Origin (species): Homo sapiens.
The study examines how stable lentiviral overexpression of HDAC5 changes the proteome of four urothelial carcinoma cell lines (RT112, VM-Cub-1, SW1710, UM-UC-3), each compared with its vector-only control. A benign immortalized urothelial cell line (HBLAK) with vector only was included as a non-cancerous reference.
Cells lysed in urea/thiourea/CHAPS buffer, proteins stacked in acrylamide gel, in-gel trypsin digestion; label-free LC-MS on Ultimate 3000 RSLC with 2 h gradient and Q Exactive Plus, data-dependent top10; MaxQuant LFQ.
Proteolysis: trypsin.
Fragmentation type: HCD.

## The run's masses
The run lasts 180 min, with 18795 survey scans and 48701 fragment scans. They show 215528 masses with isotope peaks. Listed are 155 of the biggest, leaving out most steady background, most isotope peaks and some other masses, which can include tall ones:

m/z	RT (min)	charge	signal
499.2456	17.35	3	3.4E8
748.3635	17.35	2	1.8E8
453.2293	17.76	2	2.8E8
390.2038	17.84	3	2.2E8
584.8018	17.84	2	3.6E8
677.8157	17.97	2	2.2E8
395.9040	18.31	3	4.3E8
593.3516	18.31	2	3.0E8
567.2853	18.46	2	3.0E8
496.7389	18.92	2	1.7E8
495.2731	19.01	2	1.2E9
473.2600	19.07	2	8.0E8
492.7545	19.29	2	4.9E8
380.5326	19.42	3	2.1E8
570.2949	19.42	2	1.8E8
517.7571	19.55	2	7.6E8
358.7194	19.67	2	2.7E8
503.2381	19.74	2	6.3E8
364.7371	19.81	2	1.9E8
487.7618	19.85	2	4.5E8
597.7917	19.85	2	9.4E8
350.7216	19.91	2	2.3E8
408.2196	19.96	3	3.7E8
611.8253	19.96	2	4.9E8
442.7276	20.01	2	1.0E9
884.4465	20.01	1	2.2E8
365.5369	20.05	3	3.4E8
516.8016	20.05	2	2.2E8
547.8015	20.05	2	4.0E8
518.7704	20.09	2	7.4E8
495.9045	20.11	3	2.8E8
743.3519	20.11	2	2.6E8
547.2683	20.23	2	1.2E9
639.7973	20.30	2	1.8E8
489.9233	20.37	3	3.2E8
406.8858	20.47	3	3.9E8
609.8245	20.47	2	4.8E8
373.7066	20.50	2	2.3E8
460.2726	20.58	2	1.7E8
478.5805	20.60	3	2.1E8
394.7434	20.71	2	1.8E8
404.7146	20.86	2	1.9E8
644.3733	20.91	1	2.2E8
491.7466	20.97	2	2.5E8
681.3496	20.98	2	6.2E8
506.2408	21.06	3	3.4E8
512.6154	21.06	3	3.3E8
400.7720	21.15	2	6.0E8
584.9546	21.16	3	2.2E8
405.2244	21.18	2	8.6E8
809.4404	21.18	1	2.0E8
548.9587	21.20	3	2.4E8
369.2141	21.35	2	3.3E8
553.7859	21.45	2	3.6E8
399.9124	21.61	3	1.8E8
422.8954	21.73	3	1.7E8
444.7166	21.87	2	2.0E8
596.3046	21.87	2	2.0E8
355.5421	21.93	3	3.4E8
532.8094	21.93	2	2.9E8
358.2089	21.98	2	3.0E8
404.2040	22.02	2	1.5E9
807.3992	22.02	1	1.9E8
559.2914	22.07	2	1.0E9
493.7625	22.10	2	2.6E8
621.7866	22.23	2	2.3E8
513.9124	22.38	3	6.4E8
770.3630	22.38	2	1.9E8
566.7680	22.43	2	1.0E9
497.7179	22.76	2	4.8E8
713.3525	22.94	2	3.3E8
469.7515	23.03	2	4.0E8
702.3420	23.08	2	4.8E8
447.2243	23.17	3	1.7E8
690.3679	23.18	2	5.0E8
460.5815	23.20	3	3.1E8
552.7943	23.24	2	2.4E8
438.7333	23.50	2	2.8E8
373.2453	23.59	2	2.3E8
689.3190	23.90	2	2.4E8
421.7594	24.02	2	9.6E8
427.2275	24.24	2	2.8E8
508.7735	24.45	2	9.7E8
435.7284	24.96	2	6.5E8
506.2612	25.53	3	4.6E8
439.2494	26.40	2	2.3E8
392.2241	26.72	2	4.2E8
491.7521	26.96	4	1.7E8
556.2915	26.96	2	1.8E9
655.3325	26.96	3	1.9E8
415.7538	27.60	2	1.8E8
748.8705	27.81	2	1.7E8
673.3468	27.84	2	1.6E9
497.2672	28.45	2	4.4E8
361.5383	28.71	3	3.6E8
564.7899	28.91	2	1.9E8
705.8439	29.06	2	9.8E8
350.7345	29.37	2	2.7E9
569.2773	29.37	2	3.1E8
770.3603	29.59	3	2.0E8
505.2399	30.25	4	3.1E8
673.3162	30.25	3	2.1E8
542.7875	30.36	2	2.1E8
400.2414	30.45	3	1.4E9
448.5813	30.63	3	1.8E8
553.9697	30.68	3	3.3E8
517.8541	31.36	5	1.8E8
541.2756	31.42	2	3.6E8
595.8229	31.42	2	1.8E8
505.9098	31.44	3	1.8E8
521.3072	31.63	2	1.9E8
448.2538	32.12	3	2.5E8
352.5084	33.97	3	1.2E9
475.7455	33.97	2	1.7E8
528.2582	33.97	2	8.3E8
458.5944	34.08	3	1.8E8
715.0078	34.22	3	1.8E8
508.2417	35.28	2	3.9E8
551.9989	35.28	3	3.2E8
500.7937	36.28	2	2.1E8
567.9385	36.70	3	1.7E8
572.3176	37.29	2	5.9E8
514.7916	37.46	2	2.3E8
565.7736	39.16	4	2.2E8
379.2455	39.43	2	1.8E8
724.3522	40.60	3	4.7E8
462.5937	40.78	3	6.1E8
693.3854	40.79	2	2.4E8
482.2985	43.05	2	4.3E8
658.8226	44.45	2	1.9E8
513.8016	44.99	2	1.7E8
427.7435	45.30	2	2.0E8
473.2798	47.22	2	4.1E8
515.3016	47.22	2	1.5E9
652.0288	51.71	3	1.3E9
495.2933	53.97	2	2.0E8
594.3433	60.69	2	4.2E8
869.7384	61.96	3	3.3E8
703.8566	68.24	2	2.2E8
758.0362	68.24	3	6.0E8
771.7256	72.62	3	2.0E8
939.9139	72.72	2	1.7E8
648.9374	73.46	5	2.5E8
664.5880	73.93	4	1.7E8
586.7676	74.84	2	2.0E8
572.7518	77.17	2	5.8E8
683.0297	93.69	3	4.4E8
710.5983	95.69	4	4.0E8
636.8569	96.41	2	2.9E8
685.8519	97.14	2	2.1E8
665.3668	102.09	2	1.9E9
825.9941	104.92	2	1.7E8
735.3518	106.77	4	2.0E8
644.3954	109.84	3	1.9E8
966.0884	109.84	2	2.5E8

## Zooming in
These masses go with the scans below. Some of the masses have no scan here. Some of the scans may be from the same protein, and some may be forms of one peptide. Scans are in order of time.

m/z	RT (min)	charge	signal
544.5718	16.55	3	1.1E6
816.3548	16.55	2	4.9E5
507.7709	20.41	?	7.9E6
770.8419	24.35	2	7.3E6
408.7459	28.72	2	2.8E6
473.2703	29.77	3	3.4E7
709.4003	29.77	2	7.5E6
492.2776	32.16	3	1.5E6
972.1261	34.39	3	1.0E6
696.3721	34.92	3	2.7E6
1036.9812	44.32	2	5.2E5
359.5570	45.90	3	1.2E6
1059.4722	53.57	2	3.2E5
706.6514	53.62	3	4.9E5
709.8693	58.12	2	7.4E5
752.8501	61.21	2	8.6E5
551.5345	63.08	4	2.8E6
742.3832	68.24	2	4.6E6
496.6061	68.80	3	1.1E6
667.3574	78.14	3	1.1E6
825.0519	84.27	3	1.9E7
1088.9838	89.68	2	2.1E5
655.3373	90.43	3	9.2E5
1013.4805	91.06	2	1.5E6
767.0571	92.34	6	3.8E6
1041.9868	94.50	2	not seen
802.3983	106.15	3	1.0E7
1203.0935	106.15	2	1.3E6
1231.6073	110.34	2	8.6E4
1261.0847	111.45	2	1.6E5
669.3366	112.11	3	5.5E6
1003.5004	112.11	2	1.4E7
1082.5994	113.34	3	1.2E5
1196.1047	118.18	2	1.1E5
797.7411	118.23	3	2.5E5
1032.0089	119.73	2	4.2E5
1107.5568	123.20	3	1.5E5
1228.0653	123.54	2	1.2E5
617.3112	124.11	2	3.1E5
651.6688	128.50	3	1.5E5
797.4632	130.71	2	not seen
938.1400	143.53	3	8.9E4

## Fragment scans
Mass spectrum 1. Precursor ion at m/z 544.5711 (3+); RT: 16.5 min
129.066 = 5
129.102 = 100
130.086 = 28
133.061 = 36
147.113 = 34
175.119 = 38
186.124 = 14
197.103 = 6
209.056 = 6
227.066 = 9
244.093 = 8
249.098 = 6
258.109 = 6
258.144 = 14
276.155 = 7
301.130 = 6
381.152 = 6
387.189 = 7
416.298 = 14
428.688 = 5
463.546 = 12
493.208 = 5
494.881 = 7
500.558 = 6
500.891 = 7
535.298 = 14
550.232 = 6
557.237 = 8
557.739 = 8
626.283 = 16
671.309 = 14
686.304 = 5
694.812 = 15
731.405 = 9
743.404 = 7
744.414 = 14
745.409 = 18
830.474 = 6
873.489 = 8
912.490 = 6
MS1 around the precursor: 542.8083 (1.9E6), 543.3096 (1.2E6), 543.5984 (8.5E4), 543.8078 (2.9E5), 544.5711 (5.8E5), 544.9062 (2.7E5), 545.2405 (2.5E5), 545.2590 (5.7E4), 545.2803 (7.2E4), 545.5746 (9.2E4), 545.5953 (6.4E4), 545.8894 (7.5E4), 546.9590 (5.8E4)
Interpretation: DQHFRGDNEEQEK
Certainty: 90%
Source protein: Nuclear cap-binding protein subunit 2 (NCBP2, P52298)
What each peak is:
- 129.102: y1-H2O
- 130.086: y1-NH3
- 147.113: y1
- 227.066: b2-NH3
- 244.093: b2
- 258.144: y2-H2O
- 276.155: y2
- 381.152: b3
- 387.189: y3-NH3
- 428.688: b7++
- 463.546: y11+++
- 550.232: b9++
- 626.283: y10++
- 686.304: y11-NH3++
- 694.812: y11++

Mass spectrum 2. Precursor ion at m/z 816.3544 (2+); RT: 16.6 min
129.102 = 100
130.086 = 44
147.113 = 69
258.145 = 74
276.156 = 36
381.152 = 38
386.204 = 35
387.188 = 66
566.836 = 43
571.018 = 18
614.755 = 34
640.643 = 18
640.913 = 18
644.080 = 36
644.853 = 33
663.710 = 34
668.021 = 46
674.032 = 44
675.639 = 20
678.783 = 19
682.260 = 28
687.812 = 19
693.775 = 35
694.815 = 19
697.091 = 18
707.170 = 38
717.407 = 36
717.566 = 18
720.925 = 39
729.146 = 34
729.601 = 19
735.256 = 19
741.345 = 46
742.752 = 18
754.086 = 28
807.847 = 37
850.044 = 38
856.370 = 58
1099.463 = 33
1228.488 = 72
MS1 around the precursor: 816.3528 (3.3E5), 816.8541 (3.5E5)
Same neutral mass as scan 1, in a different charge state and at about the same time. Shared peaks include scan 1's b3, y1, y2 and y11++.
Interpretation: DQHFRGDNEEQEK
Certainty: 99%
Source protein: Nuclear cap-binding protein subunit 2 (NCBP2, P52298)
What each peak is:
- 129.102: y1-H2O
- 130.086: y1-NH3
- 147.113: y1
- 258.145: y2-H2O
- 276.156: y2
- 381.152: b3
- 386.204: y3-H2O
- 387.188: y3-NH3
- 614.755: b10++
- 678.783: b11++
- 694.815: y11++
- 741.345: b6
- 807.847: prec-NH3++
- 856.370: b7
- 1099.463: b9
- 1228.488: b10

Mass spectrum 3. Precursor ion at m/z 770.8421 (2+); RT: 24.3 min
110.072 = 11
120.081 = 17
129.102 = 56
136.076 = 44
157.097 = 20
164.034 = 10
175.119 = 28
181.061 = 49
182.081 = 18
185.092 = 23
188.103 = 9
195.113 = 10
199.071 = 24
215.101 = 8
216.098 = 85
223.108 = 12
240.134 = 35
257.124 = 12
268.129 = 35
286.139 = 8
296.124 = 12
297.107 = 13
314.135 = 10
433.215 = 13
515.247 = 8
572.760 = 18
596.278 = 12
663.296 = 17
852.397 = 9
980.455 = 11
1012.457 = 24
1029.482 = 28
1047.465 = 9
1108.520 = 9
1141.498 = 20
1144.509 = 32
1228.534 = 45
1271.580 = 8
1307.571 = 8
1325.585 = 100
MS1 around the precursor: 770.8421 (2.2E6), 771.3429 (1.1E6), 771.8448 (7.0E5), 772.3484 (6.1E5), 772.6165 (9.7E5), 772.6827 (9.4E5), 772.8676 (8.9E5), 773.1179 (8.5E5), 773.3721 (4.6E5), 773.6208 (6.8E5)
Interpretation: SQPSETERLTDDY
Certainty: 99%
Source protein: Integrin alpha-3 (ITGA3, P26006)
What each peak is:
- 136.076: immonium Y
- 157.097: internal-PS-CO
- 182.081: y1
- 185.092: internal-PS
- 188.103: a2
- 199.071: b2-NH3
- 216.098: b2
- 296.124: b3-NH3
- 297.107: y2
- 314.135: internal-PSE
- 663.296: y11++
- 1012.457: y8
- 1141.498: y9
- 1228.534: y10
- 1307.571: y11-H2O
- 1325.585: y11

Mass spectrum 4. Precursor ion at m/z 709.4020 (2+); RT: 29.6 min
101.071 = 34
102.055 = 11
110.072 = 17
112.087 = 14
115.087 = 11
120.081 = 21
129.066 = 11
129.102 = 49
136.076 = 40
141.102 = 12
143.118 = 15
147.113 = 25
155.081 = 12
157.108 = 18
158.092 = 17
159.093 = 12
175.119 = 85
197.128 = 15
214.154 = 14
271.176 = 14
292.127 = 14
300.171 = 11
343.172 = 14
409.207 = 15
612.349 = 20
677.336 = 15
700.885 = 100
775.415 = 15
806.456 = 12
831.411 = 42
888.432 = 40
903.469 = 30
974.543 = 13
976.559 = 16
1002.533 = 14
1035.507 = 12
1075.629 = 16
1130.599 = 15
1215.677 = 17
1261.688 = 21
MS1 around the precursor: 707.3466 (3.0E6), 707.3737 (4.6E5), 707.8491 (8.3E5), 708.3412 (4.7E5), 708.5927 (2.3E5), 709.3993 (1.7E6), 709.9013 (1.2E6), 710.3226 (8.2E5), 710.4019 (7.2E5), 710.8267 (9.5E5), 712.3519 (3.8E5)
Interpretation: RGEVGIYQVQLR
Certainty: 99%
Source protein: Integrin beta-4 (ITGB4, P16144)
What each peak is:
- 101.071: immonium Q
- 102.055: immonium E
- 112.087: immonium R-NH3
- 136.076: immonium Y
- 157.108: y1-H2O
- 158.092: y1-NH3
- 175.119: y1
- 271.176: y2-NH3
- 292.127: internal-YQ
- 343.172: b3
- 612.349: b6
- 700.885: prec-NH3++
- 775.415: b7
- 806.456: y6
- 903.469: b8
- 974.543: a9
- 976.559: y8
- 1002.533: b9
- 1075.629: y9
- 1130.599: b10
- 1261.688: y11

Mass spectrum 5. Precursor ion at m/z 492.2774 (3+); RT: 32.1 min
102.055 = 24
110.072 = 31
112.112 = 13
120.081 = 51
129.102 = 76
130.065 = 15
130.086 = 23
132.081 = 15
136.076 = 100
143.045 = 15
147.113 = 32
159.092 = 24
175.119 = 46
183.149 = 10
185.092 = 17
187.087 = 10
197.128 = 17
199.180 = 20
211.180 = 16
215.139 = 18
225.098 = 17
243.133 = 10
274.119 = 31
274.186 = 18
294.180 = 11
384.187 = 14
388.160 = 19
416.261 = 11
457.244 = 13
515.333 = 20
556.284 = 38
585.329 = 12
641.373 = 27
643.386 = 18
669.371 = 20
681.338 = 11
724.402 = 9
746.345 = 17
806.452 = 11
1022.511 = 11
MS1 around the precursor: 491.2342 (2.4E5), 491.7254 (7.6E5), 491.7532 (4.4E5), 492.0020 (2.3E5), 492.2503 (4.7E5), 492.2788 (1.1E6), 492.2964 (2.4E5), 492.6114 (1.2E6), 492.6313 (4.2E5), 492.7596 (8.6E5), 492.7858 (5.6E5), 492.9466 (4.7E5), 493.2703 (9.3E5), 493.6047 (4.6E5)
Relative to scan 4, this peptide measures about 57.02 Da heavier. Recurring here: that scan's y1 and y6. Moved by the same mass: scan 4's b6 to 669.371.
Interpretation: [+57.0215]-RGEVGIYQVQLR
Certainty: 65%
Source protein: Integrin beta-4 (ITGB4, P16144), if the peptide is right
What each peak is:
- 102.055: immonium E
- 136.076: immonium Y
- 175.119: y1
- 416.261: y3
- 515.333: y4
- 556.284: b5
- 641.373: a6
- 643.386: y5
- 669.371: b6
- 806.452: y6

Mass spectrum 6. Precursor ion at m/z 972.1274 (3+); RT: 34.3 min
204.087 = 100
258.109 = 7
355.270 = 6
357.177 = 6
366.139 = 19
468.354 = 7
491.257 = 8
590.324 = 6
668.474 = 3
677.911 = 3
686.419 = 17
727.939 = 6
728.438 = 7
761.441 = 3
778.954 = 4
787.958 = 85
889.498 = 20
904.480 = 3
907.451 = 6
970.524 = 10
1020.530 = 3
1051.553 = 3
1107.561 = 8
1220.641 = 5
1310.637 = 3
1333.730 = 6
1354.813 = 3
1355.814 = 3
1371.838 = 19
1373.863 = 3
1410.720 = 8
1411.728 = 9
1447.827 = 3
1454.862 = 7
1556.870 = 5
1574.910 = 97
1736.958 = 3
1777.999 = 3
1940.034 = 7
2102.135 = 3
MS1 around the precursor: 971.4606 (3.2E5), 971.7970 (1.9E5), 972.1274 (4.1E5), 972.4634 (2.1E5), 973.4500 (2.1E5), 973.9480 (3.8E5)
Interpretation: KLLLSIN[+1540.5285]VTNTR via the M+2 peak
Certainty: 90%
Source protein: Integrin alpha-3 (ITGA3, P26006)
What each peak is:
- 204.087: ox HexNAc
- 355.270: b3
- 366.139: ox HexHexNAc
- 468.354: b4
- 491.257: y4
- 590.324: y5
- 668.474: b6
- 686.419: Y0++
- 787.958: Y1++
- 889.498: Y2++
- 904.480: y8
- 970.524: Y3++
- 1051.553: Y4++
- 1371.838: Y0
- 1574.910: Y1
- 1777.999: Y2
- 1940.034: Y3

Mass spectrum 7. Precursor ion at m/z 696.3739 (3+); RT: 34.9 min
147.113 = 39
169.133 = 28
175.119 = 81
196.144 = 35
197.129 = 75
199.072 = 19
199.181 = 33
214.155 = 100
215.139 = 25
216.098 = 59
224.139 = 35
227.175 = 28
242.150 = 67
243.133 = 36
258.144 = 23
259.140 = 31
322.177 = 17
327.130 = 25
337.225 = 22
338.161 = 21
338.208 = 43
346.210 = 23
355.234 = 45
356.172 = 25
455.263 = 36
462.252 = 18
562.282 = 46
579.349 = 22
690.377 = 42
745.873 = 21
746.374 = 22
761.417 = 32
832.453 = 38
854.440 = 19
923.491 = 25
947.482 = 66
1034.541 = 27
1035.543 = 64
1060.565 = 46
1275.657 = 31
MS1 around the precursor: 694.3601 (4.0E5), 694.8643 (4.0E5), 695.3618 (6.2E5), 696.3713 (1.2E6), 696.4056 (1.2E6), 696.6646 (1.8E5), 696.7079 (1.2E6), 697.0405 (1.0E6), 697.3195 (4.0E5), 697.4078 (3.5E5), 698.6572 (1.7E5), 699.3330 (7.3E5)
Interpretation: QLLLESQSQLDAAKSEAQK
Certainty: 99%
Source protein: Ribosome-binding protein 1 (RRBP1, Q9P2E9)
What each peak is:
- 147.113: y1
- 199.181: internal-LL-CO
- 214.155: a2
- 215.139: internal-LE-CO
- 216.098: internal-SQ
- 224.139: b2-H2O
- 227.175: internal-LL
- 242.150: b2
- 243.133: internal-LE
- 258.144: y2-NH3
- 337.225: b3-H2O
- 338.208: b3-NH3
- 346.210: y3
- 355.234: b3
- 562.282: y5
- 579.349: b5-H2O
- 690.377: y6
- 745.873: y14++
- 746.374: y14++ 13C
- 761.417: y7
- 832.453: y8
- 923.491: y17++
- 947.482: y9
- 1060.565: y10
- 1275.657: y12

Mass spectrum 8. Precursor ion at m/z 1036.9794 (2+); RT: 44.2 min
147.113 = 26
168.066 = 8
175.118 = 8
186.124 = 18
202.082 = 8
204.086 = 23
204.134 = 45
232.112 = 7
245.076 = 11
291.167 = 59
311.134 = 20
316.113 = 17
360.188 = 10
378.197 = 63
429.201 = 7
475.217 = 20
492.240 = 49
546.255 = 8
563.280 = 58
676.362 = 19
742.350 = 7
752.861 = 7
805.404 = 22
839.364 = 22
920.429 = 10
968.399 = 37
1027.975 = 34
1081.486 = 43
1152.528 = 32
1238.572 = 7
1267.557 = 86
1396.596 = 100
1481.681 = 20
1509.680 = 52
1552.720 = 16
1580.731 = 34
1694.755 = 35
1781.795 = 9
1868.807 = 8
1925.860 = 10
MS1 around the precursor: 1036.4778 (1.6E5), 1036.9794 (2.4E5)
Interpretation: none found

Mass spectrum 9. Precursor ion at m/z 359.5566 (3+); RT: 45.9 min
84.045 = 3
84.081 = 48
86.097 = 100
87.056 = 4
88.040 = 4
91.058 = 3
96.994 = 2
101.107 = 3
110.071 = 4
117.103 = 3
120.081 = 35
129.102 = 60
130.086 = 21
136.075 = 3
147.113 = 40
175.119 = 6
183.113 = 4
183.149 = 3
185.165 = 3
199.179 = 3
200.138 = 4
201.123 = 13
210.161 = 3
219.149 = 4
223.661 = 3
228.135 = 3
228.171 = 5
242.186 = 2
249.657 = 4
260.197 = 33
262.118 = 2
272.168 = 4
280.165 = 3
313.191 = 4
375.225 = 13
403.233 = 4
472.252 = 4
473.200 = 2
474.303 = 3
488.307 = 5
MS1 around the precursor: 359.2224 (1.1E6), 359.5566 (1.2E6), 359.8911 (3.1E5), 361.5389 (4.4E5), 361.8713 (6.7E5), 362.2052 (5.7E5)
Interpretation: VKVFNIDLK via the M+1 peak
Certainty: 99%
Source protein: Gamma-interferon-inducible protein 16 (IFI16, Q16666)
What each peak is:
- 84.081: immonium K-NH3
- 86.097: immonium L/I
- 87.056: immonium N
- 88.040: immonium D
- 101.107: immonium K
- 120.081: immonium F
- 129.102: y1-H2O
- 130.086: y1-NH3
- 147.113: y1
- 200.138: internal-NI-CO
- 210.161: b2-H2O
- 228.135: internal-NI
- 228.171: b2
- 242.186: y2-H2O
- 260.197: y2
- 262.118: internal-FN
- 375.225: y3
- 474.303: b4
- 488.307: y4

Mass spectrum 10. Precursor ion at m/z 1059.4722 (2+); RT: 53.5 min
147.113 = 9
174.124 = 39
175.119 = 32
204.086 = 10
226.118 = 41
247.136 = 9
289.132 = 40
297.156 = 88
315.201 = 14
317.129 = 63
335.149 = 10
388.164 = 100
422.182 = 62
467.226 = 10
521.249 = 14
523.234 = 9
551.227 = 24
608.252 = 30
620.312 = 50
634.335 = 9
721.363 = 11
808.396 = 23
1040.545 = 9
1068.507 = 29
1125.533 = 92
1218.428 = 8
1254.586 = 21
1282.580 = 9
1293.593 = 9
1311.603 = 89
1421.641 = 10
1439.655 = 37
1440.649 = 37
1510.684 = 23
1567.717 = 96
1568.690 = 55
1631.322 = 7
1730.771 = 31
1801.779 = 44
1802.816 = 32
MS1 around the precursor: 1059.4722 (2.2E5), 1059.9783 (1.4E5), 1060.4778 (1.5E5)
Interpretation: [+57.0215]-VC[+57.0215]AYGAQGEGPYSSLVSC[+57.0215]R
Certainty: 85%
Source protein: Integrin beta-4 (ITGB4, P16144)
What each peak is:
- 175.119: y1
- 289.132: a2
- 317.129: b2
- 335.149: y2
- 388.164: b3
- 422.182: y3
- 521.249: y4
- 523.234: a4
- 551.227: b4
- 608.252: b5
- 634.335: y5
- 721.363: y6
- 808.396: y7
- 1068.507: y9
- 1125.533: y10
- 1254.586: y11
- 1293.593: y12-H2O
- 1311.603: y12
- 1421.641: y13-H2O
- 1439.655: y13
- 1440.649: y13 13C
- 1510.684: y14
- 1567.717: y15
- 1730.771: y16

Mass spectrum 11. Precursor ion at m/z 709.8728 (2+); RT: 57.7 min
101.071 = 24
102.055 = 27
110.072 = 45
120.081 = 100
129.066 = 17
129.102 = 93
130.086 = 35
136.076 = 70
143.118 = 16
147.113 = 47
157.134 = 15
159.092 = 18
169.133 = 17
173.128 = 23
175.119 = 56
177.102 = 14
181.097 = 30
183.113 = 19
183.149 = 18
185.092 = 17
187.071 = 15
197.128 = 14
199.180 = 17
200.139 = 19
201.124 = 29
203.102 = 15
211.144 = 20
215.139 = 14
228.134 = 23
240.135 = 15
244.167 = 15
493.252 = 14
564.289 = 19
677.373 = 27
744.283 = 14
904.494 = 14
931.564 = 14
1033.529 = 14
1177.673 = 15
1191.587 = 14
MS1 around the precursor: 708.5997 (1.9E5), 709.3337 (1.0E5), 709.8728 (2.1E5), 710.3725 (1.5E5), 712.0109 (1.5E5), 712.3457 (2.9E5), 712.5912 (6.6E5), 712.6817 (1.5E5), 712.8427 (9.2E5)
Interpretation: GAVSAEQVIAGFNR
Certainty: 99%
Source protein: Prefoldin subunit 2 (PFDN2, Q9UHV9)
What each peak is:
- 101.071: a2
- 102.055: immonium E
- 120.081: immonium F
- 129.066: b2
- 175.119: y1
- 200.139: a3
- 228.134: b3
- 493.252: y4
- 564.289: y5
- 677.373: y6
- 904.494: y8

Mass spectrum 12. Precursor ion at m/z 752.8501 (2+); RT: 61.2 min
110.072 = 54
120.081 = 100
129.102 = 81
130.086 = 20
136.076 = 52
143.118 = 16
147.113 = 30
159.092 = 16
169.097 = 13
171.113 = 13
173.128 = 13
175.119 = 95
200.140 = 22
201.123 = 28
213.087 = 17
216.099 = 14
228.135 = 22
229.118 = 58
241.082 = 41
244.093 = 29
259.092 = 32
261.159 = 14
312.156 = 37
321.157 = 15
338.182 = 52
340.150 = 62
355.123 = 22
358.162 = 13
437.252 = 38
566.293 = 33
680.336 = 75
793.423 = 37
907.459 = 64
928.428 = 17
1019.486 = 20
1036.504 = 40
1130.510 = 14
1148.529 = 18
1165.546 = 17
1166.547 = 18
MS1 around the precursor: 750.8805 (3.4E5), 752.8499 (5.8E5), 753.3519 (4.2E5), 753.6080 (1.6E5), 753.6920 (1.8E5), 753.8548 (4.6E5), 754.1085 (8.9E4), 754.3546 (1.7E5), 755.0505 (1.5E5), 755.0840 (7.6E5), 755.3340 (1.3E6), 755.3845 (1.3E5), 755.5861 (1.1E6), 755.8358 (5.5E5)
Interpretation: [-17.0265]-QEVEENLNEVYR
Certainty: 99%
Source protein: Integrin beta-4 (ITGB4, P16144)
What each peak is:
- 136.076: immonium Y
- 175.119: y1
- 200.140: internal-NL-CO
- 201.123: internal-EV-CO
- 213.087: a2
- 216.099: internal-EN-CO
- 228.135: internal-NL
- 229.118: internal-EV
- 241.082: b2
- 244.093: internal-EN
- 259.092: internal-EE
- 312.156: a3
- 321.157: y2-NH3
- 338.182: y2
- 340.150: b3
- 358.162: internal-EVE
- 437.252: y3
- 566.293: y4
- 680.336: y5
- 793.423: y6
- 907.459: y7
- 1019.486: y8-NH3
- 1036.504: y8
- 1148.529: y9-NH3
- 1165.546: y9
- 1166.547: y9 13C

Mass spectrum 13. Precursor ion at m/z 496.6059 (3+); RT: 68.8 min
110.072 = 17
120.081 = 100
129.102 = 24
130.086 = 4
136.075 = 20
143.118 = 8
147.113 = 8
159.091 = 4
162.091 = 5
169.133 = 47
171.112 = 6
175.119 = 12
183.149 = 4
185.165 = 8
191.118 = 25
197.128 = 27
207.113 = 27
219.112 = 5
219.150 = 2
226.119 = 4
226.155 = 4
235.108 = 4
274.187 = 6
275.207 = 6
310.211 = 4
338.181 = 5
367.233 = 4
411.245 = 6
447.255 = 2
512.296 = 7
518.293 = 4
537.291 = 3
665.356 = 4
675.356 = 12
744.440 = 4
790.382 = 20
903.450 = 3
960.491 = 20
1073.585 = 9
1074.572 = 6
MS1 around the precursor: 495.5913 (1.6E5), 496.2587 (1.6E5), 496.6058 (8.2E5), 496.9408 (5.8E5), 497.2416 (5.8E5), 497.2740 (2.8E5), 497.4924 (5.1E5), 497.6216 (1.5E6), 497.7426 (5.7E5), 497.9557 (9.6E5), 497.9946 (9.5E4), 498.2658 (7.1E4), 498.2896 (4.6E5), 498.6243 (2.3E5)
Interpretation: AFPVLGIDYTHVR
Certainty: 99%
Source protein: Sodium/hydrogen exchanger 1 (SLC9A1, P19634)
What each peak is:
- 110.072: immonium H
- 120.081: immonium F
- 136.075: immonium Y
- 143.118: internal-LG-CO
- 169.133: internal-PV-CO
- 171.112: internal-LG
- 175.119: y1
- 191.118: a2
- 197.128: internal-PV
- 219.112: b2
- 274.187: y2
- 310.211: internal-PVL
- 338.181: y5++
- 367.233: internal-PVLG
- 411.245: y3
- 512.296: y4
- 537.291: y9++
- 675.356: y5
- 790.382: y6
- 960.491: y8
- 1073.585: y9

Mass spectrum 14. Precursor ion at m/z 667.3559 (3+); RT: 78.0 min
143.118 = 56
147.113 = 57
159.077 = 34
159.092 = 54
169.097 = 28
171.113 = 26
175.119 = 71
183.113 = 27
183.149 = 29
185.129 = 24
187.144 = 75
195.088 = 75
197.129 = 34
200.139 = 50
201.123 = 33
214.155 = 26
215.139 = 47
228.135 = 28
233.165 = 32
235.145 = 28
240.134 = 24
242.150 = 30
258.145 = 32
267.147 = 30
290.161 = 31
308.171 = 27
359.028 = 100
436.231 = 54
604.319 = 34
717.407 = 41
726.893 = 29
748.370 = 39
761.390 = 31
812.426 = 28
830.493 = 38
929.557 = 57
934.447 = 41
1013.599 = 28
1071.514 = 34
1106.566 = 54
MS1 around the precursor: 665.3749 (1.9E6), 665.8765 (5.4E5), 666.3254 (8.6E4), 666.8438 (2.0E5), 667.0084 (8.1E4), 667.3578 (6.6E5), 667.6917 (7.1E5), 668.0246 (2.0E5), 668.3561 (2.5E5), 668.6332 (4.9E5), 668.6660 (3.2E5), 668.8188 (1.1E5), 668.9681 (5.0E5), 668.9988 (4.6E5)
Interpretation: HGLQPALLVHWAEC[+57.0215]LQK
Certainty: 99%
Source protein: E3 SUMO-protein ligase RanBP2 (RANBP2, P49792)
What each peak is:
- 143.118: internal-GL-CO
- 147.113: y1
- 159.092: immonium W
- 169.097: internal-PA
- 171.113: internal-GL
- 185.129: internal-AL
- 195.088: b2
- 214.155: internal-LQ-CO
- 242.150: internal-LQ
- 258.145: y2-NH3
- 267.147: b5++
- 290.161: b3-H2O
- 308.171: b3
- 436.231: b4
- 604.319: b6
- 717.407: b7
- 726.893: b13++
- 748.370: y6
- 830.493: b8
- 929.557: b9
- 934.447: y7
- 1071.514: y8

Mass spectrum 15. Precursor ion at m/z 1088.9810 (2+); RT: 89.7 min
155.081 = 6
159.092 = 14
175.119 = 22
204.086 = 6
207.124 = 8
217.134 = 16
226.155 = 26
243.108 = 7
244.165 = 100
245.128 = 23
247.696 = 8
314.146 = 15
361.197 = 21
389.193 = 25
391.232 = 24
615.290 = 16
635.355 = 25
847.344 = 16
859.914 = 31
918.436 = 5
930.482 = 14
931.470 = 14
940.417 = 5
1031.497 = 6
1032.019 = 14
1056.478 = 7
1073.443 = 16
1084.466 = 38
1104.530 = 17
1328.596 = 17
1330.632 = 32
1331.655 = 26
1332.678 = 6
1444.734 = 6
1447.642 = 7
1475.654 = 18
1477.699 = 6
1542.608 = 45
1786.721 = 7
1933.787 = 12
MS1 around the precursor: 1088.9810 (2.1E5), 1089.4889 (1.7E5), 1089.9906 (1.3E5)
Interpretation: C[+39.9949]LSDPGPHPEPGEGEPFFPK
Certainty: 35%
Source protein: Sodium/hydrogen exchanger 1 (SLC9A1, P19634), if the peptide is right
What each peak is:
- 155.081: internal-PG
- 217.134: internal-PF-CO
- 226.155: y2-H2O
- 244.165: y2
- 245.128: internal-PF
- 389.193: internal-PGPH
- 391.232: y3
- 615.290: internal-PGPHPE
- 635.355: y5
- 847.344: b8
- 859.914: y16++
- 1073.443: b10
- 1104.530: y10
- 1330.632: y12
- 1542.608: b15
- 1786.721: b17
- 1933.787: b18

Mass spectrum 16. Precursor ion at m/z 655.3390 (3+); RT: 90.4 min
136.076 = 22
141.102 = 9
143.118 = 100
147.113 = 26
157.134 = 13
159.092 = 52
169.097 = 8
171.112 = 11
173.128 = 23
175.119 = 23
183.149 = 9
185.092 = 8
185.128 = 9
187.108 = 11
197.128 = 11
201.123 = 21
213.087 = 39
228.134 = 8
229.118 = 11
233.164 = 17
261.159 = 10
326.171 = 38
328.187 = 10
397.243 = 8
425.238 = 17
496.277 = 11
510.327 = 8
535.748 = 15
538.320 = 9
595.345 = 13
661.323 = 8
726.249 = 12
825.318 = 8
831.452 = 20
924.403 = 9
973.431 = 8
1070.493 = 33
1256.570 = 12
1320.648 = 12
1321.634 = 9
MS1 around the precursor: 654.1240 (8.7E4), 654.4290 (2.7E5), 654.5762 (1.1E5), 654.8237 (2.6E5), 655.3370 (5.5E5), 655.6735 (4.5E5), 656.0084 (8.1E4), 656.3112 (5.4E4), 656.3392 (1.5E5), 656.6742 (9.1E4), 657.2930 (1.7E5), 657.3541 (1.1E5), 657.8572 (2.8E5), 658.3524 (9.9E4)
Interpretation: [+57.0215]-IPDIVLWPTC[+57.0215]HDDVVK
Certainty: 65%
Source protein: Alkyldihydroxyacetonephosphate synthase, peroxisomal (AGPS, O00116), if the peptide is right
What each peak is:
- 143.118: a1
- 147.113: y1
- 159.092: immonium W
- 171.112: b1
- 173.128: y3++
- 185.092: internal-PD-CO
- 201.123: internal-DI-CO
- 213.087: internal-PD
- 229.118: internal-DI
- 326.171: internal-PDI
- 328.187: internal-DIV
- 425.238: internal-PDIV
- 496.277: b4
- 535.748: y9++
- 538.320: internal-PDIVL
- 595.345: b5
- 726.249: internal-PTC[+57.0215]HDD
- 973.431: y8
- 1070.493: y9
- 1256.570: y10

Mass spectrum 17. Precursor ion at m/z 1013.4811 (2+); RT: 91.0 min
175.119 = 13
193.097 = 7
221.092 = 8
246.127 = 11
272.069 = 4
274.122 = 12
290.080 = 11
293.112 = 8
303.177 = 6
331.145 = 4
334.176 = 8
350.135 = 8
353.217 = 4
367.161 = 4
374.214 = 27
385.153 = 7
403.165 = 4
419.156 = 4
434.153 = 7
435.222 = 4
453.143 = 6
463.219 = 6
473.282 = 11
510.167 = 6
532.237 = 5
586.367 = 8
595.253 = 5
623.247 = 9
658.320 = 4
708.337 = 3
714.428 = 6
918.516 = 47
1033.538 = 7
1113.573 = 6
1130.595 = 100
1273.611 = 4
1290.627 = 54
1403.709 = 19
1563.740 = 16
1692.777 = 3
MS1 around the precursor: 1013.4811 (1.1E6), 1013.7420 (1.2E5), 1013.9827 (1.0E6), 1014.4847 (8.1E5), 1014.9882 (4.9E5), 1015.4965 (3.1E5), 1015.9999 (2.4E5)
Interpretation: IGYEC[+57.0215]LC[+57.0215]PDGFQLVAQR
Certainty: 99%
Source protein: Low-density lipoprotein receptor (LDLR, P01130)
What each peak is:
- 175.119: y1
- 193.097: internal-GY-CO
- 221.092: internal-GY
- 246.127: internal-C[+57.0215]L-CO
- 272.069: internal-EC[+57.0215]-H2O
- 274.122: internal-C[+57.0215]L
- 290.080: internal-EC[+57.0215]
- 293.112: internal-YE
- 303.177: y2
- 334.176: b3
- 350.135: internal-GYE
- 374.214: y3
- 385.153: internal-EC[+57.0215]L-H2O
- 403.165: internal-EC[+57.0215]L
- 434.153: internal-C[+57.0215]LC[+57.0215]
- 435.222: a4
- 453.143: internal-YEC[+57.0215]
- 463.219: b4
- 473.282: y4
- 510.167: internal-GYEC[+57.0215]
- 586.367: y5
- 595.253: a5
- 623.247: b5
- 658.320: internal-PDGFQL
- 714.428: y6
- 918.516: y8
- 1033.538: y9
- 1113.573: y10-NH3
- 1130.595: y10
- 1290.627: y11
- 1403.709: y12
- 1563.740: y13
- 1692.777: y14

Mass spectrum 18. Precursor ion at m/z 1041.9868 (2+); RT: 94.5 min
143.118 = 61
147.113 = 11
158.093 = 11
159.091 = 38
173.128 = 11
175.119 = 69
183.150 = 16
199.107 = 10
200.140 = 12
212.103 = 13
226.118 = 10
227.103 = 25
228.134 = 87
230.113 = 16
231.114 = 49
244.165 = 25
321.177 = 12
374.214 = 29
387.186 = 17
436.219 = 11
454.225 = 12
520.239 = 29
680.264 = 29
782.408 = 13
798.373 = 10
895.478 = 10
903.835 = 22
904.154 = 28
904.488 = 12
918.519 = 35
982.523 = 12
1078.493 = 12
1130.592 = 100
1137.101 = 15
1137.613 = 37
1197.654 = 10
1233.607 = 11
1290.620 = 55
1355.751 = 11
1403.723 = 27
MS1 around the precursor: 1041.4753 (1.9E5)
Compared with scan 17, the neutral mass is about 57.01 Da heavier. The peaks in common include scan 17's y1, y3, y8, y10, y11 and y12. Moved by the same mass: that scan's b4 to 520.239, b5 to 680.264.
Interpretation: [+57.0215]-IGYEC[+57.0215]LC[+57.0215]PDGFQLVAQR
Certainty: 65%
Source protein: Low-density lipoprotein receptor (LDLR, P01130), if the peptide is right
What each peak is:
- 143.118: a1
- 158.093: y1-NH3
- 175.119: y1
- 200.140: a2
- 228.134: b2
- 374.214: y3
- 520.239: b4
- 680.264: b5
- 918.519: y8
- 1130.592: y10
- 1290.620: y11
- 1403.723: y12

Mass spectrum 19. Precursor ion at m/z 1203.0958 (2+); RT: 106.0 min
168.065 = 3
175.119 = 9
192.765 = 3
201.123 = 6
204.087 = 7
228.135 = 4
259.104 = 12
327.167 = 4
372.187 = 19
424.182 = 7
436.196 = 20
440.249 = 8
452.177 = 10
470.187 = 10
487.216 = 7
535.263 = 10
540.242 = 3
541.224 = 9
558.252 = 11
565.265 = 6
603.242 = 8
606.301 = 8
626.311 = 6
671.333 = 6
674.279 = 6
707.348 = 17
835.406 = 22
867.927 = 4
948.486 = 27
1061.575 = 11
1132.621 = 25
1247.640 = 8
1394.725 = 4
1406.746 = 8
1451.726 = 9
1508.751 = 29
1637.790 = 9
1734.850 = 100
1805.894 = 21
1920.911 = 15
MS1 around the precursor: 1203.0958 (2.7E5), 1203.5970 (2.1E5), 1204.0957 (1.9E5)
Interpretation: ISGNLDAPEGGFDAILQTAVC[+57.0215]TR
Certainty: 99%
Source protein: Integrin beta-4 (ITGB4, P16144)
What each peak is:
- 175.119: y1
- 201.123: b2
- 228.135: internal-NL
- 259.104: internal-SGN
- 372.187: b4
- 436.196: y3
- 535.263: y4
- 603.242: internal-PEGGFD
- 606.301: y5
- 671.333: b7
- 707.348: y6
- 835.406: y7
- 867.927: y16++
- 948.486: y8
- 1061.575: y9
- 1132.621: y10
- 1247.640: y11
- 1451.726: y13
- 1508.751: y14
- 1637.790: y15
- 1734.850: y16
- 1805.894: y17
- 1920.911: y18

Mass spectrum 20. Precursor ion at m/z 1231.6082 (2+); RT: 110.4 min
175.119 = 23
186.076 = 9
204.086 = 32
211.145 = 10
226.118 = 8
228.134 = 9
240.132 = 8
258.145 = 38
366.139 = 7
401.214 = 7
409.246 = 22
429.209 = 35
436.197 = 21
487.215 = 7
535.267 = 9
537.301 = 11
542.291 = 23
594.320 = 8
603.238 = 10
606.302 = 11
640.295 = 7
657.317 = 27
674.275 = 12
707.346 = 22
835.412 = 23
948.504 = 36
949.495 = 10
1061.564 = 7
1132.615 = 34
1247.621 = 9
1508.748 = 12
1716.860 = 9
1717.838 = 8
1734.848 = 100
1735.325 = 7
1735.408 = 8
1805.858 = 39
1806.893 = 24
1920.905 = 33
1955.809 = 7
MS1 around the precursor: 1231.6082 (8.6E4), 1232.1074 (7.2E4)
Compared with scan 19, this peptide measures about 57.02 Da heavier. Shared peaks include that scan's y8, y9, y10, y11, y14, y16, y17 and y18. Moved by the same mass: scan 19's b2 to 258.145, b4 to 429.209.
Interpretation: [+57.0215]-ISGNLDAPEGGFDAILQTAVC[+57.0215]TR
Certainty: 70%
Source protein: Integrin beta-4 (ITGB4, P16144), if the peptide is right
What each peak is:
- 175.119: y1
- 228.134: internal-NL
- 240.132: b2-H2O
- 258.145: b2
- 401.214: a4
- 429.209: b4
- 436.197: y3
- 535.267: y4
- 542.291: b5
- 603.238: internal-PEGGFD
- 606.302: y5
- 640.295: b6-NH3
- 657.317: b6
- 707.346: y6
- 835.412: y7
- 948.504: y8
- 1061.564: y9
- 1132.615: y10
- 1247.621: y11
- 1508.748: y14
- 1716.860: y16-H2O
- 1717.838: y16-NH3
- 1734.848: y16
- 1805.858: y17
- 1920.905: y18

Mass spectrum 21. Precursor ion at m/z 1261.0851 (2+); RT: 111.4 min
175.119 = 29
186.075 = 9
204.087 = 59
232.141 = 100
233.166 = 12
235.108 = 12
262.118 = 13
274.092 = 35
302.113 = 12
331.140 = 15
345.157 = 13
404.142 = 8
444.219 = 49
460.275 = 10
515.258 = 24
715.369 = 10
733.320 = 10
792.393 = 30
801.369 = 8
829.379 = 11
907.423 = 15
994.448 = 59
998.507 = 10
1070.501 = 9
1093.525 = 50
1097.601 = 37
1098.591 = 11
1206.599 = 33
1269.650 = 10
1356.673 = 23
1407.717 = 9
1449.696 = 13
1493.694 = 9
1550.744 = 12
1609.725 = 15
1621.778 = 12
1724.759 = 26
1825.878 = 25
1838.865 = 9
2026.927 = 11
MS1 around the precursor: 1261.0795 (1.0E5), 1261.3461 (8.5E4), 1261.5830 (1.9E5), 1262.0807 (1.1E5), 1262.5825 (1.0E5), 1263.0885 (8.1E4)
Interpretation: GGFSFSTLDC[+57.0215]GWIVSDC[+57.0215]TAEALK
Certainty: 90%
Source protein: Lanosterol synthase (LSS, P48449)
What each peak is:
- 262.118: b3
- 331.140: b4-H2O
- 460.275: y4
- 792.393: y7
- 907.423: y8
- 994.448: y9
- 1093.525: y10
- 1206.599: y11
- 1449.696: y13
- 1609.725: y14
- 1724.759: y15

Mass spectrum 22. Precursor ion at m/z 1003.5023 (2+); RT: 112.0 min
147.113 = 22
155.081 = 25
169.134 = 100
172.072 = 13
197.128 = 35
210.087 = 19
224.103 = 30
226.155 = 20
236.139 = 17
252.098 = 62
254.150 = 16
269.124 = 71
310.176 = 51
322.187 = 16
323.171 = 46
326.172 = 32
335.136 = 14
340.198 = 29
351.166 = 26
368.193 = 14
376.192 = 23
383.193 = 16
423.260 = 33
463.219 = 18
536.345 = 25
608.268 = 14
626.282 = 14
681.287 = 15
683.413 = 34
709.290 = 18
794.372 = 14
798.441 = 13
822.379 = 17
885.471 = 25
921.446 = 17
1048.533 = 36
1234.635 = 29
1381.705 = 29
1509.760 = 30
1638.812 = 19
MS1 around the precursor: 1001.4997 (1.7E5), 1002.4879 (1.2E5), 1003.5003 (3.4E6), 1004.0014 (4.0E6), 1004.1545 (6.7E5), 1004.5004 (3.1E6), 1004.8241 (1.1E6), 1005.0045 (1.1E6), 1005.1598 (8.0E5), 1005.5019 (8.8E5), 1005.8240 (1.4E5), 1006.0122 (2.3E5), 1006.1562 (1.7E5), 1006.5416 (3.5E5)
Interpretation: NGPVEGAFSVYSDFLLYK
Certainty: 99%
Source protein: Cathepsin B (CTSB, P07858)
What each peak is:
- 147.113: y1
- 155.081: internal-GP
- 169.134: internal-PV-CO
- 172.072: b2
- 197.128: internal-PV
- 252.098: b3-NH3
- 254.150: internal-GPV
- 269.124: b3
- 310.176: y2
- 326.172: internal-PVE
- 340.198: a4
- 351.166: b4-NH3
- 368.193: b4
- 383.193: internal-GPVE
- 423.260: y3
- 463.219: internal-SDFL
- 536.345: y4
- 608.268: b7-NH3
- 683.413: y5
- 798.441: y6
- 885.471: y7
- 1048.533: y8
- 1234.635: y10
- 1381.705: y11
- 1509.760: y13
- 1638.812: y14

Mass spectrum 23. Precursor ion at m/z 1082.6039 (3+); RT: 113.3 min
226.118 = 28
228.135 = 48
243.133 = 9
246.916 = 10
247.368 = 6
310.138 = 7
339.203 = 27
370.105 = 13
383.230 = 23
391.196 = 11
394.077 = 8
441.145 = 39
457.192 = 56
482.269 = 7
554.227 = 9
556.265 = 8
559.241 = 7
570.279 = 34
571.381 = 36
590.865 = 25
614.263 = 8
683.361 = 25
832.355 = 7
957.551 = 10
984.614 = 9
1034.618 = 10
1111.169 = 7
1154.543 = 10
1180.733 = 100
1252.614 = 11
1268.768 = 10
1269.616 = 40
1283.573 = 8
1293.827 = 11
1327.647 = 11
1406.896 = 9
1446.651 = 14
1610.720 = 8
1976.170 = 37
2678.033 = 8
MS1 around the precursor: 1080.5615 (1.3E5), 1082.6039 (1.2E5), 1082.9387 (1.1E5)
Interpretation: INISEDC[+57.0215]PQLVPTEEILIPVGEVKPITLK via the M+1 peak
Certainty: 90%
Source protein: Plexin-A2 (PLXNA2, O75051)
What each peak is:
- 226.118: internal-PQ
- 228.135: b2
- 243.133: internal-EI
- 339.203: internal-PQL
- 457.192: internal-PTEE
- 570.279: internal-PTEEI
- 571.381: y5
- 590.865: y11++
- 683.361: internal-PTEEIL
- 832.355: b7
- 984.614: y9
- 1180.733: y11
- 1269.616: b11
- 1293.827: y12
- 1406.896: y13
- 1976.170: y18

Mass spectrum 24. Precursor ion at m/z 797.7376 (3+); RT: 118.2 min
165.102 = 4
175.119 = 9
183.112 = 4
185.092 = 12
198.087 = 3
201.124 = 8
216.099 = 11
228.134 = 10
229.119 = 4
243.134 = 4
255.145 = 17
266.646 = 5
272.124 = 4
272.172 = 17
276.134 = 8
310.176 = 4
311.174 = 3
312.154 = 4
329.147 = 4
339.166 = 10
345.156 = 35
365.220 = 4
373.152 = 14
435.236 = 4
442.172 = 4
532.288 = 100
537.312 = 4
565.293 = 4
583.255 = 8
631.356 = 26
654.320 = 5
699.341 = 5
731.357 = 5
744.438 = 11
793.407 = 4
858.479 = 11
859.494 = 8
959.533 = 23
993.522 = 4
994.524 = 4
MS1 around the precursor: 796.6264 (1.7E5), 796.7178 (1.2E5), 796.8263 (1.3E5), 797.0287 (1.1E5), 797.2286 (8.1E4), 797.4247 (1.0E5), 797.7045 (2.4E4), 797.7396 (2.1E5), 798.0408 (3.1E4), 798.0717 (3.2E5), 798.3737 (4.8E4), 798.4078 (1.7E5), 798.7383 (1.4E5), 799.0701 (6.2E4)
Interpretation: FD[-18.0106]GALNVDLTEFQTNLVPYPR
Certainty: 85%
Source protein: Tubulin alpha-1B chain (TUBA1B, P68363) (or a close relative)
What each peak is:
- 175.119: y1
- 198.087: internal-TN-H2O
- 201.124: internal-DL-CO
- 216.099: internal-TN
- 228.134: internal-LN
- 229.119: internal-DL
- 255.145: y2-NH3
- 266.646: y4++
- 272.172: y2
- 276.134: internal-FQ
- 329.147: internal-NVD
- 339.166: internal-D[-18.0106]GAL
- 345.156: a4
- 373.152: b4
- 435.236: y3
- 532.288: y4
- 583.255: b6-NH3
- 631.356: y5
- 699.341: b7
- 744.438: y6
- 858.479: y7
- 959.533: y8

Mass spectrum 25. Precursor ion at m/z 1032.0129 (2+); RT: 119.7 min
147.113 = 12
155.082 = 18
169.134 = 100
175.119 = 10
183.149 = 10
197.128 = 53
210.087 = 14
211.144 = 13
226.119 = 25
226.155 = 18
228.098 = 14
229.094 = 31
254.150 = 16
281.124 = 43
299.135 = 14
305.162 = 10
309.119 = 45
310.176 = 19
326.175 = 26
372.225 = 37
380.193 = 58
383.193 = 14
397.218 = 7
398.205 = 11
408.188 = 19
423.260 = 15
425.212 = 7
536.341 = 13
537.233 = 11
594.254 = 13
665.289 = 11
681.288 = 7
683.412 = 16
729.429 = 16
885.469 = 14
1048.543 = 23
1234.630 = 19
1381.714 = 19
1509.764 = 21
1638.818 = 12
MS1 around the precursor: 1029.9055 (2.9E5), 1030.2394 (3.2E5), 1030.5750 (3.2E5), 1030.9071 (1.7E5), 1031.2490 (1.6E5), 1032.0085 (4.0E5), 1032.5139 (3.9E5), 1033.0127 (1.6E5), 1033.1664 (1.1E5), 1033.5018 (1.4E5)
Interpretation: unassigned

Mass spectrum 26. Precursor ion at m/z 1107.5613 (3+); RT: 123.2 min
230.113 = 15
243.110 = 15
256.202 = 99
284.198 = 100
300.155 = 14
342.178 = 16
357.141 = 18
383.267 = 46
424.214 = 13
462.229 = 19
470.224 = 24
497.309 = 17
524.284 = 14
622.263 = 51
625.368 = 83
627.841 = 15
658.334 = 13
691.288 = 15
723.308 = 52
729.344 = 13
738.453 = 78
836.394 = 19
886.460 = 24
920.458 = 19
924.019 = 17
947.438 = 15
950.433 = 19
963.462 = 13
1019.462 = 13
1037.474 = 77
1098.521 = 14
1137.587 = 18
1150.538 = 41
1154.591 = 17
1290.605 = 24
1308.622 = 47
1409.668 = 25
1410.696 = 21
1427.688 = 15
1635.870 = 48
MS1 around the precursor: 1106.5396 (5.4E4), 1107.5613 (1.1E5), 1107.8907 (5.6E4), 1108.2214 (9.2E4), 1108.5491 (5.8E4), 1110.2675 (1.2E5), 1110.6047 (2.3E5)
Interpretation: [+57.0215]-ILVNQLSVDDVNVLTC[+57.0215]ATGTLSNLTC[+57.0215]NNSK
Certainty: 75%
Source protein: Junction plakoglobin (JUP, P14923), if the peptide is right
What each peak is:
- 230.113: internal-ATG
- 243.110: internal-NQ
- 256.202: a2
- 284.198: b2
- 342.178: internal-VNQ
- 383.267: b3
- 462.229: y4
- 497.309: b4
- 622.263: y5
- 625.368: b5
- 723.308: y6
- 738.453: b6
- 836.394: y7
- 950.433: y8
- 1019.462: y9-H2O
- 1037.474: y9
- 1137.587: b10-NH3
- 1290.605: y12-H2O
- 1308.622: y12
- 1409.668: y13

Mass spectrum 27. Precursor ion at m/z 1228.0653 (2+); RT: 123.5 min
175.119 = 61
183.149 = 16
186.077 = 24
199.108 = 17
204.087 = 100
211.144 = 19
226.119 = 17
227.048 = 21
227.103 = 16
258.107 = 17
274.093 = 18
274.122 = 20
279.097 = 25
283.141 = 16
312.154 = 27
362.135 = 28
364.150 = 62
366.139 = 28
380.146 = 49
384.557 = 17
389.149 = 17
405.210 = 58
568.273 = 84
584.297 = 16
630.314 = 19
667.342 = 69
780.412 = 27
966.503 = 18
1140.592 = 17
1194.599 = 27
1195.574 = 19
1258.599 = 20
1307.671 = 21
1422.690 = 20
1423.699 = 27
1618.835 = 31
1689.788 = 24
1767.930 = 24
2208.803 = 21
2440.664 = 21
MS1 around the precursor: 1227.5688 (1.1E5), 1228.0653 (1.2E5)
Interpretation: YDTLC[+57.0215]ISDEVYEWLVYSGNK via the M+1 peak
Certainty: 90%
Source protein: Kynurenine--oxoglutarate transaminase 3 (KYAT3, Q6YP21)
What each peak is:
- 279.097: b2
- 362.135: b3-H2O
- 380.146: b3
- 405.210: y4
- 568.273: y5
- 667.342: y6
- 966.503: y8
- 1258.599: y10

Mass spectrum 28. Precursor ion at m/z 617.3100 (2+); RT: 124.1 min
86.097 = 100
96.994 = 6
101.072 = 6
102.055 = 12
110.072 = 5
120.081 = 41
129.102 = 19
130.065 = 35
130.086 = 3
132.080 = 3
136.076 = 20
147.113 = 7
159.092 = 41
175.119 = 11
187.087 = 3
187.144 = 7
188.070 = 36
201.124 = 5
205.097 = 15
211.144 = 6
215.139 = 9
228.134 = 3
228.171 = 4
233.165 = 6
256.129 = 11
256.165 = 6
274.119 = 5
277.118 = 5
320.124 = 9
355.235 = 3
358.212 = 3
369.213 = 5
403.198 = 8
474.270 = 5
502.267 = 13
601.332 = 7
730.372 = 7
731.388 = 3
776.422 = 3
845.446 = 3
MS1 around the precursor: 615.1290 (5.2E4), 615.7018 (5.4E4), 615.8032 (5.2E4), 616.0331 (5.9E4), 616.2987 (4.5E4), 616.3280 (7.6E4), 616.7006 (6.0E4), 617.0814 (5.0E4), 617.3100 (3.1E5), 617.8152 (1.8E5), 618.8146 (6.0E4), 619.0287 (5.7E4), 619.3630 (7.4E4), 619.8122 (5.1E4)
Interpretation: [+57.0215]-TPFVVEIADW
Certainty: 60%
Source protein: Peptidyl-prolyl cis-trans isomerase C (PPIC, P45877), if the peptide is right
What each peak is:
- 86.097: immonium L/I
- 102.055: immonium E
- 120.081: immonium F
- 159.092: immonium W
- 187.087: y1-H2O
- 205.097: y1
- 228.134: a2
- 256.129: b2
- 320.124: y2
- 403.198: b3
- 474.270: a4
- 502.267: b4
- 601.332: b5
- 730.372: b6

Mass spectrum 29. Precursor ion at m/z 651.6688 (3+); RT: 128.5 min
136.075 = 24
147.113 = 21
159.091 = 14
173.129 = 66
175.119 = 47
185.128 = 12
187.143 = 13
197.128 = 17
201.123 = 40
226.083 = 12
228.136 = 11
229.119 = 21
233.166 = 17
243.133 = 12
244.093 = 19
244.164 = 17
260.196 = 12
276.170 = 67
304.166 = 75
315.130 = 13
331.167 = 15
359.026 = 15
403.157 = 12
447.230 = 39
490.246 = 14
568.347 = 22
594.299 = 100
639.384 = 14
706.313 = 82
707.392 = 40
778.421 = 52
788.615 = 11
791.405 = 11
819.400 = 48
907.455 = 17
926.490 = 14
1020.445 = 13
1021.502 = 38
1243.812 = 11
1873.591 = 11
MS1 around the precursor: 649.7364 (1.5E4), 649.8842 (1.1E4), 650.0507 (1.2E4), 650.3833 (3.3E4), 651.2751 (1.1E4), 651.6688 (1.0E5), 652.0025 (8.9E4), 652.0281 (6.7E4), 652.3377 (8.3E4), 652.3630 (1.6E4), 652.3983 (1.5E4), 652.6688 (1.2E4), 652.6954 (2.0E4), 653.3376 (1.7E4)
Interpretation: [+57.0215]-VFWTDIINEAIFSANR
Certainty: 70%
Source protein: Low-density lipoprotein receptor (LDLR, P01130), if the peptide is right
What each peak is:
- 159.091: immonium W
- 175.119: y1
- 185.128: internal-AI
- 201.123: internal-DI-CO
- 226.083: internal-NE-H2O
- 229.119: internal-DI
- 244.093: internal-NE
- 276.170: a2
- 304.166: b2
- 315.130: internal-NEA
- 447.230: y4
- 490.246: b3
- 594.299: y5
- 706.313: b5
- 707.392: y6
- 778.421: y7
- 791.405: a6
- 819.400: b6
- 907.455: y8
- 1021.502: y9

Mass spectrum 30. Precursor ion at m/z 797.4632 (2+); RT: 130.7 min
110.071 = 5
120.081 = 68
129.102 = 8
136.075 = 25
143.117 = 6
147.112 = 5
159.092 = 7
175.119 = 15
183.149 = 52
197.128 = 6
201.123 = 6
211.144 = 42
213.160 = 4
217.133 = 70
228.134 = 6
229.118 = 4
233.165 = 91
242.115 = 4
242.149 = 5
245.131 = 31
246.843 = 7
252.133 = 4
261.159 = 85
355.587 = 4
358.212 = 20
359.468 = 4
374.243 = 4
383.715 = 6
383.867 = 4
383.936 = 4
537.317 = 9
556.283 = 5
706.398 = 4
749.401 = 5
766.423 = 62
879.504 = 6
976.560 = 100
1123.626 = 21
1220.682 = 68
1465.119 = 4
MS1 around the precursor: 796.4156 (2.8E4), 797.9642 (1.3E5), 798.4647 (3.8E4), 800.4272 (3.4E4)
Interpretation: LFLPFPLPLFAYR
Certainty: 99%
Source protein: NADH dehydrogenase [ubiquinone] 1 alpha subcomplex subunit 9, mitochondrial (NDUFA9, Q16795)
What each peak is:
- 120.081: immonium F
- 136.075: immonium Y
- 175.119: y1
- 183.149: internal-LP-CO
- 211.144: internal-LP
- 233.165: a2
- 261.159: b2
- 358.212: internal-FLP
- 374.243: b3
- 383.715: y6++
- 556.283: y4
- 749.401: y6-NH3
- 766.423: y6
- 879.504: y7
- 976.560: y8
- 1123.626: y9
- 1220.682: y10

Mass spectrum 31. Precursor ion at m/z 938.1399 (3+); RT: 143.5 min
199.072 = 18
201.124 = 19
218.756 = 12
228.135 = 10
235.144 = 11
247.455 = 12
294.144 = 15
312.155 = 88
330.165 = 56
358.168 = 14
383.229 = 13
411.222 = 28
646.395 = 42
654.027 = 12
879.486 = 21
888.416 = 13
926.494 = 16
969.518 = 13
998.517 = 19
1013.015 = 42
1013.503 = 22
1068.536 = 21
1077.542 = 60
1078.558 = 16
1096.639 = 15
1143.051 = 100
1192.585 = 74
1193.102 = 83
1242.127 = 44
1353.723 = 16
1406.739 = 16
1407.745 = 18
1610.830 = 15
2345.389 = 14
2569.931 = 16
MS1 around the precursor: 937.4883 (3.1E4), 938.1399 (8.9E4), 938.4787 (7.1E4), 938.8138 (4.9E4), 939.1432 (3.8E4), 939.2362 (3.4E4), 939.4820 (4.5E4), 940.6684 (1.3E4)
Interpretation: ESIVVMESSFQITEETQIDTTLRR
Certainty: 90%
Source protein: Integrin beta-4 (ITGB4, P16144)
What each peak is:
- 199.072: b2-H2O
- 201.124: internal-SI
- 312.155: b3-H2O
- 330.165: b3
- 411.222: b4-H2O
- 646.395: y5
- 969.518: y16++
- 1013.015: y17++
- 1068.536: y18-H2O++
- 1077.542: y18++
- 1143.051: y19++
- 1192.585: y20++
- 1242.127: y21++

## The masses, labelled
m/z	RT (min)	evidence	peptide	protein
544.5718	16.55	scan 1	DQHFRGDNEEQEK	NCBP2
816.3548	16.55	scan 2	DQHFRGDNEEQEK	NCBP2
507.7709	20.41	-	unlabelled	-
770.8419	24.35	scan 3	SQPSETERLTDDY	ITGA3
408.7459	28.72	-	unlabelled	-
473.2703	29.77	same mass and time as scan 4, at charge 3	RGEVGIYQVQLR	ITGB4
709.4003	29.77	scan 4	RGEVGIYQVQLR	ITGB4
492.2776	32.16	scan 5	[+57.0215]-RGEVGIYQVQLR (uncertain)	ITGB4, if the peptide is right
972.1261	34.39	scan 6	KLLLSIN[+1540.5285]VTNTR via the M+2 peak	ITGA3
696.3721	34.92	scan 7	QLLLESQSQLDAAKSEAQK	RRBP1
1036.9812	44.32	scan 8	unlabelled	-
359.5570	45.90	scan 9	VKVFNIDLK via the M+1 peak	IFI16
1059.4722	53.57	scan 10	[+57.0215]-VC[+57.0215]AYGAQGEGPYSSLVSC[+57.0215]R	ITGB4
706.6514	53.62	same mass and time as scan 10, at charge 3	[+57.0215]-VC[+57.0215]AYGAQGEGPYSSLVSC[+57.0215]R	ITGB4
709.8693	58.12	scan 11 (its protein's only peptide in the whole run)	GAVSAEQVIAGFNR	PFDN2 (rests on one peptide)
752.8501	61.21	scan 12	[-17.0265]-QEVEENLNEVYR	ITGB4
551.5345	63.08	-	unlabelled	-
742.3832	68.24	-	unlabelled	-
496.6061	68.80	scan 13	AFPVLGIDYTHVR	SLC9A1
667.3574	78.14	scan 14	HGLQPALLVHWAEC[+57.0215]LQK	RANBP2
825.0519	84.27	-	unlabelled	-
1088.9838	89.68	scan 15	C[+39.9949]LSDPGPHPEPGEGEPFFPK (only a guess)	SLC9A1, if the peptide is right
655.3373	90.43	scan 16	[+57.0215]-IPDIVLWPTC[+57.0215]HDDVVK (uncertain)	AGPS, if the peptide is right
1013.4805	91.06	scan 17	IGYEC[+57.0215]LC[+57.0215]PDGFQLVAQR	LDLR
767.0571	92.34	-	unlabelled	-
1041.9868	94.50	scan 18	[+57.0215]-IGYEC[+57.0215]LC[+57.0215]PDGFQLVAQR (uncertain)	LDLR, if the peptide is right
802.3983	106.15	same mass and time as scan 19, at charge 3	ISGNLDAPEGGFDAILQTAVC[+57.0215]TR	ITGB4
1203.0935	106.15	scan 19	ISGNLDAPEGGFDAILQTAVC[+57.0215]TR	ITGB4
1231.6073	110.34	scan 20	[+57.0215]-ISGNLDAPEGGFDAILQTAVC[+57.0215]TR (uncertain)	ITGB4, if the peptide is right
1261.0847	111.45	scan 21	GGFSFSTLDC[+57.0215]GWIVSDC[+57.0215]TAEALK	LSS
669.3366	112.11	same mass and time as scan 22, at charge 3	NGPVEGAFSVYSDFLLYK	CTSB
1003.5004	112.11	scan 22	NGPVEGAFSVYSDFLLYK	CTSB
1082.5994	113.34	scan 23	INISEDC[+57.0215]PQLVPTEEILIPVGEVKPITLK via the M+1 peak	PLXNA2
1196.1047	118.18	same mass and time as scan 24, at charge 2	FD[-18.0106]GALNVDLTEFQTNLVPYPR	TUBA1B (or a close relative)
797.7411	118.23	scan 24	FD[-18.0106]GALNVDLTEFQTNLVPYPR	TUBA1B (or a close relative)
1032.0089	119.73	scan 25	unlabelled	-
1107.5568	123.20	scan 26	[+57.0215]-ILVNQLSVDDVNVLTC[+57.0215]ATGTLSNLTC[+57.0215]NNSK (uncertain)	JUP, if the peptide is right
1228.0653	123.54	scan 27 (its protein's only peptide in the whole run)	YDTLC[+57.0215]ISDEVYEWLVYSGNK via the M+1 peak	KYAT3 (rests on one peptide)
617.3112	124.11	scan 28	[+57.0215]-TPFVVEIADW (uncertain)	PPIC, if the peptide is right
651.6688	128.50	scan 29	[+57.0215]-VFWTDIINEAIFSANR (uncertain)	LDLR, if the peptide is right
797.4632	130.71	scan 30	LFLPFPLPLFAYR	NDUFA9
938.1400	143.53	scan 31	ESIVVMESSFQITEETQIDTTLRR	ITGB4

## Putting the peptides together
- Scans 3 and 6: 2 peptides of Integrin alpha-3 (ITGA3, P26006). These scans cover residues 650-661 and 1039-1051 of its 1051 residues.
- Scans 4, 10, 12, 19 and 31: 5 peptides of Integrin beta-4 (ITGB4, P16144). These scans cover residues 75-98, 225-247, 402-413, 845-856 and 1196-1214 of its 1822 residues. Scans 5 and 20 may belong here too.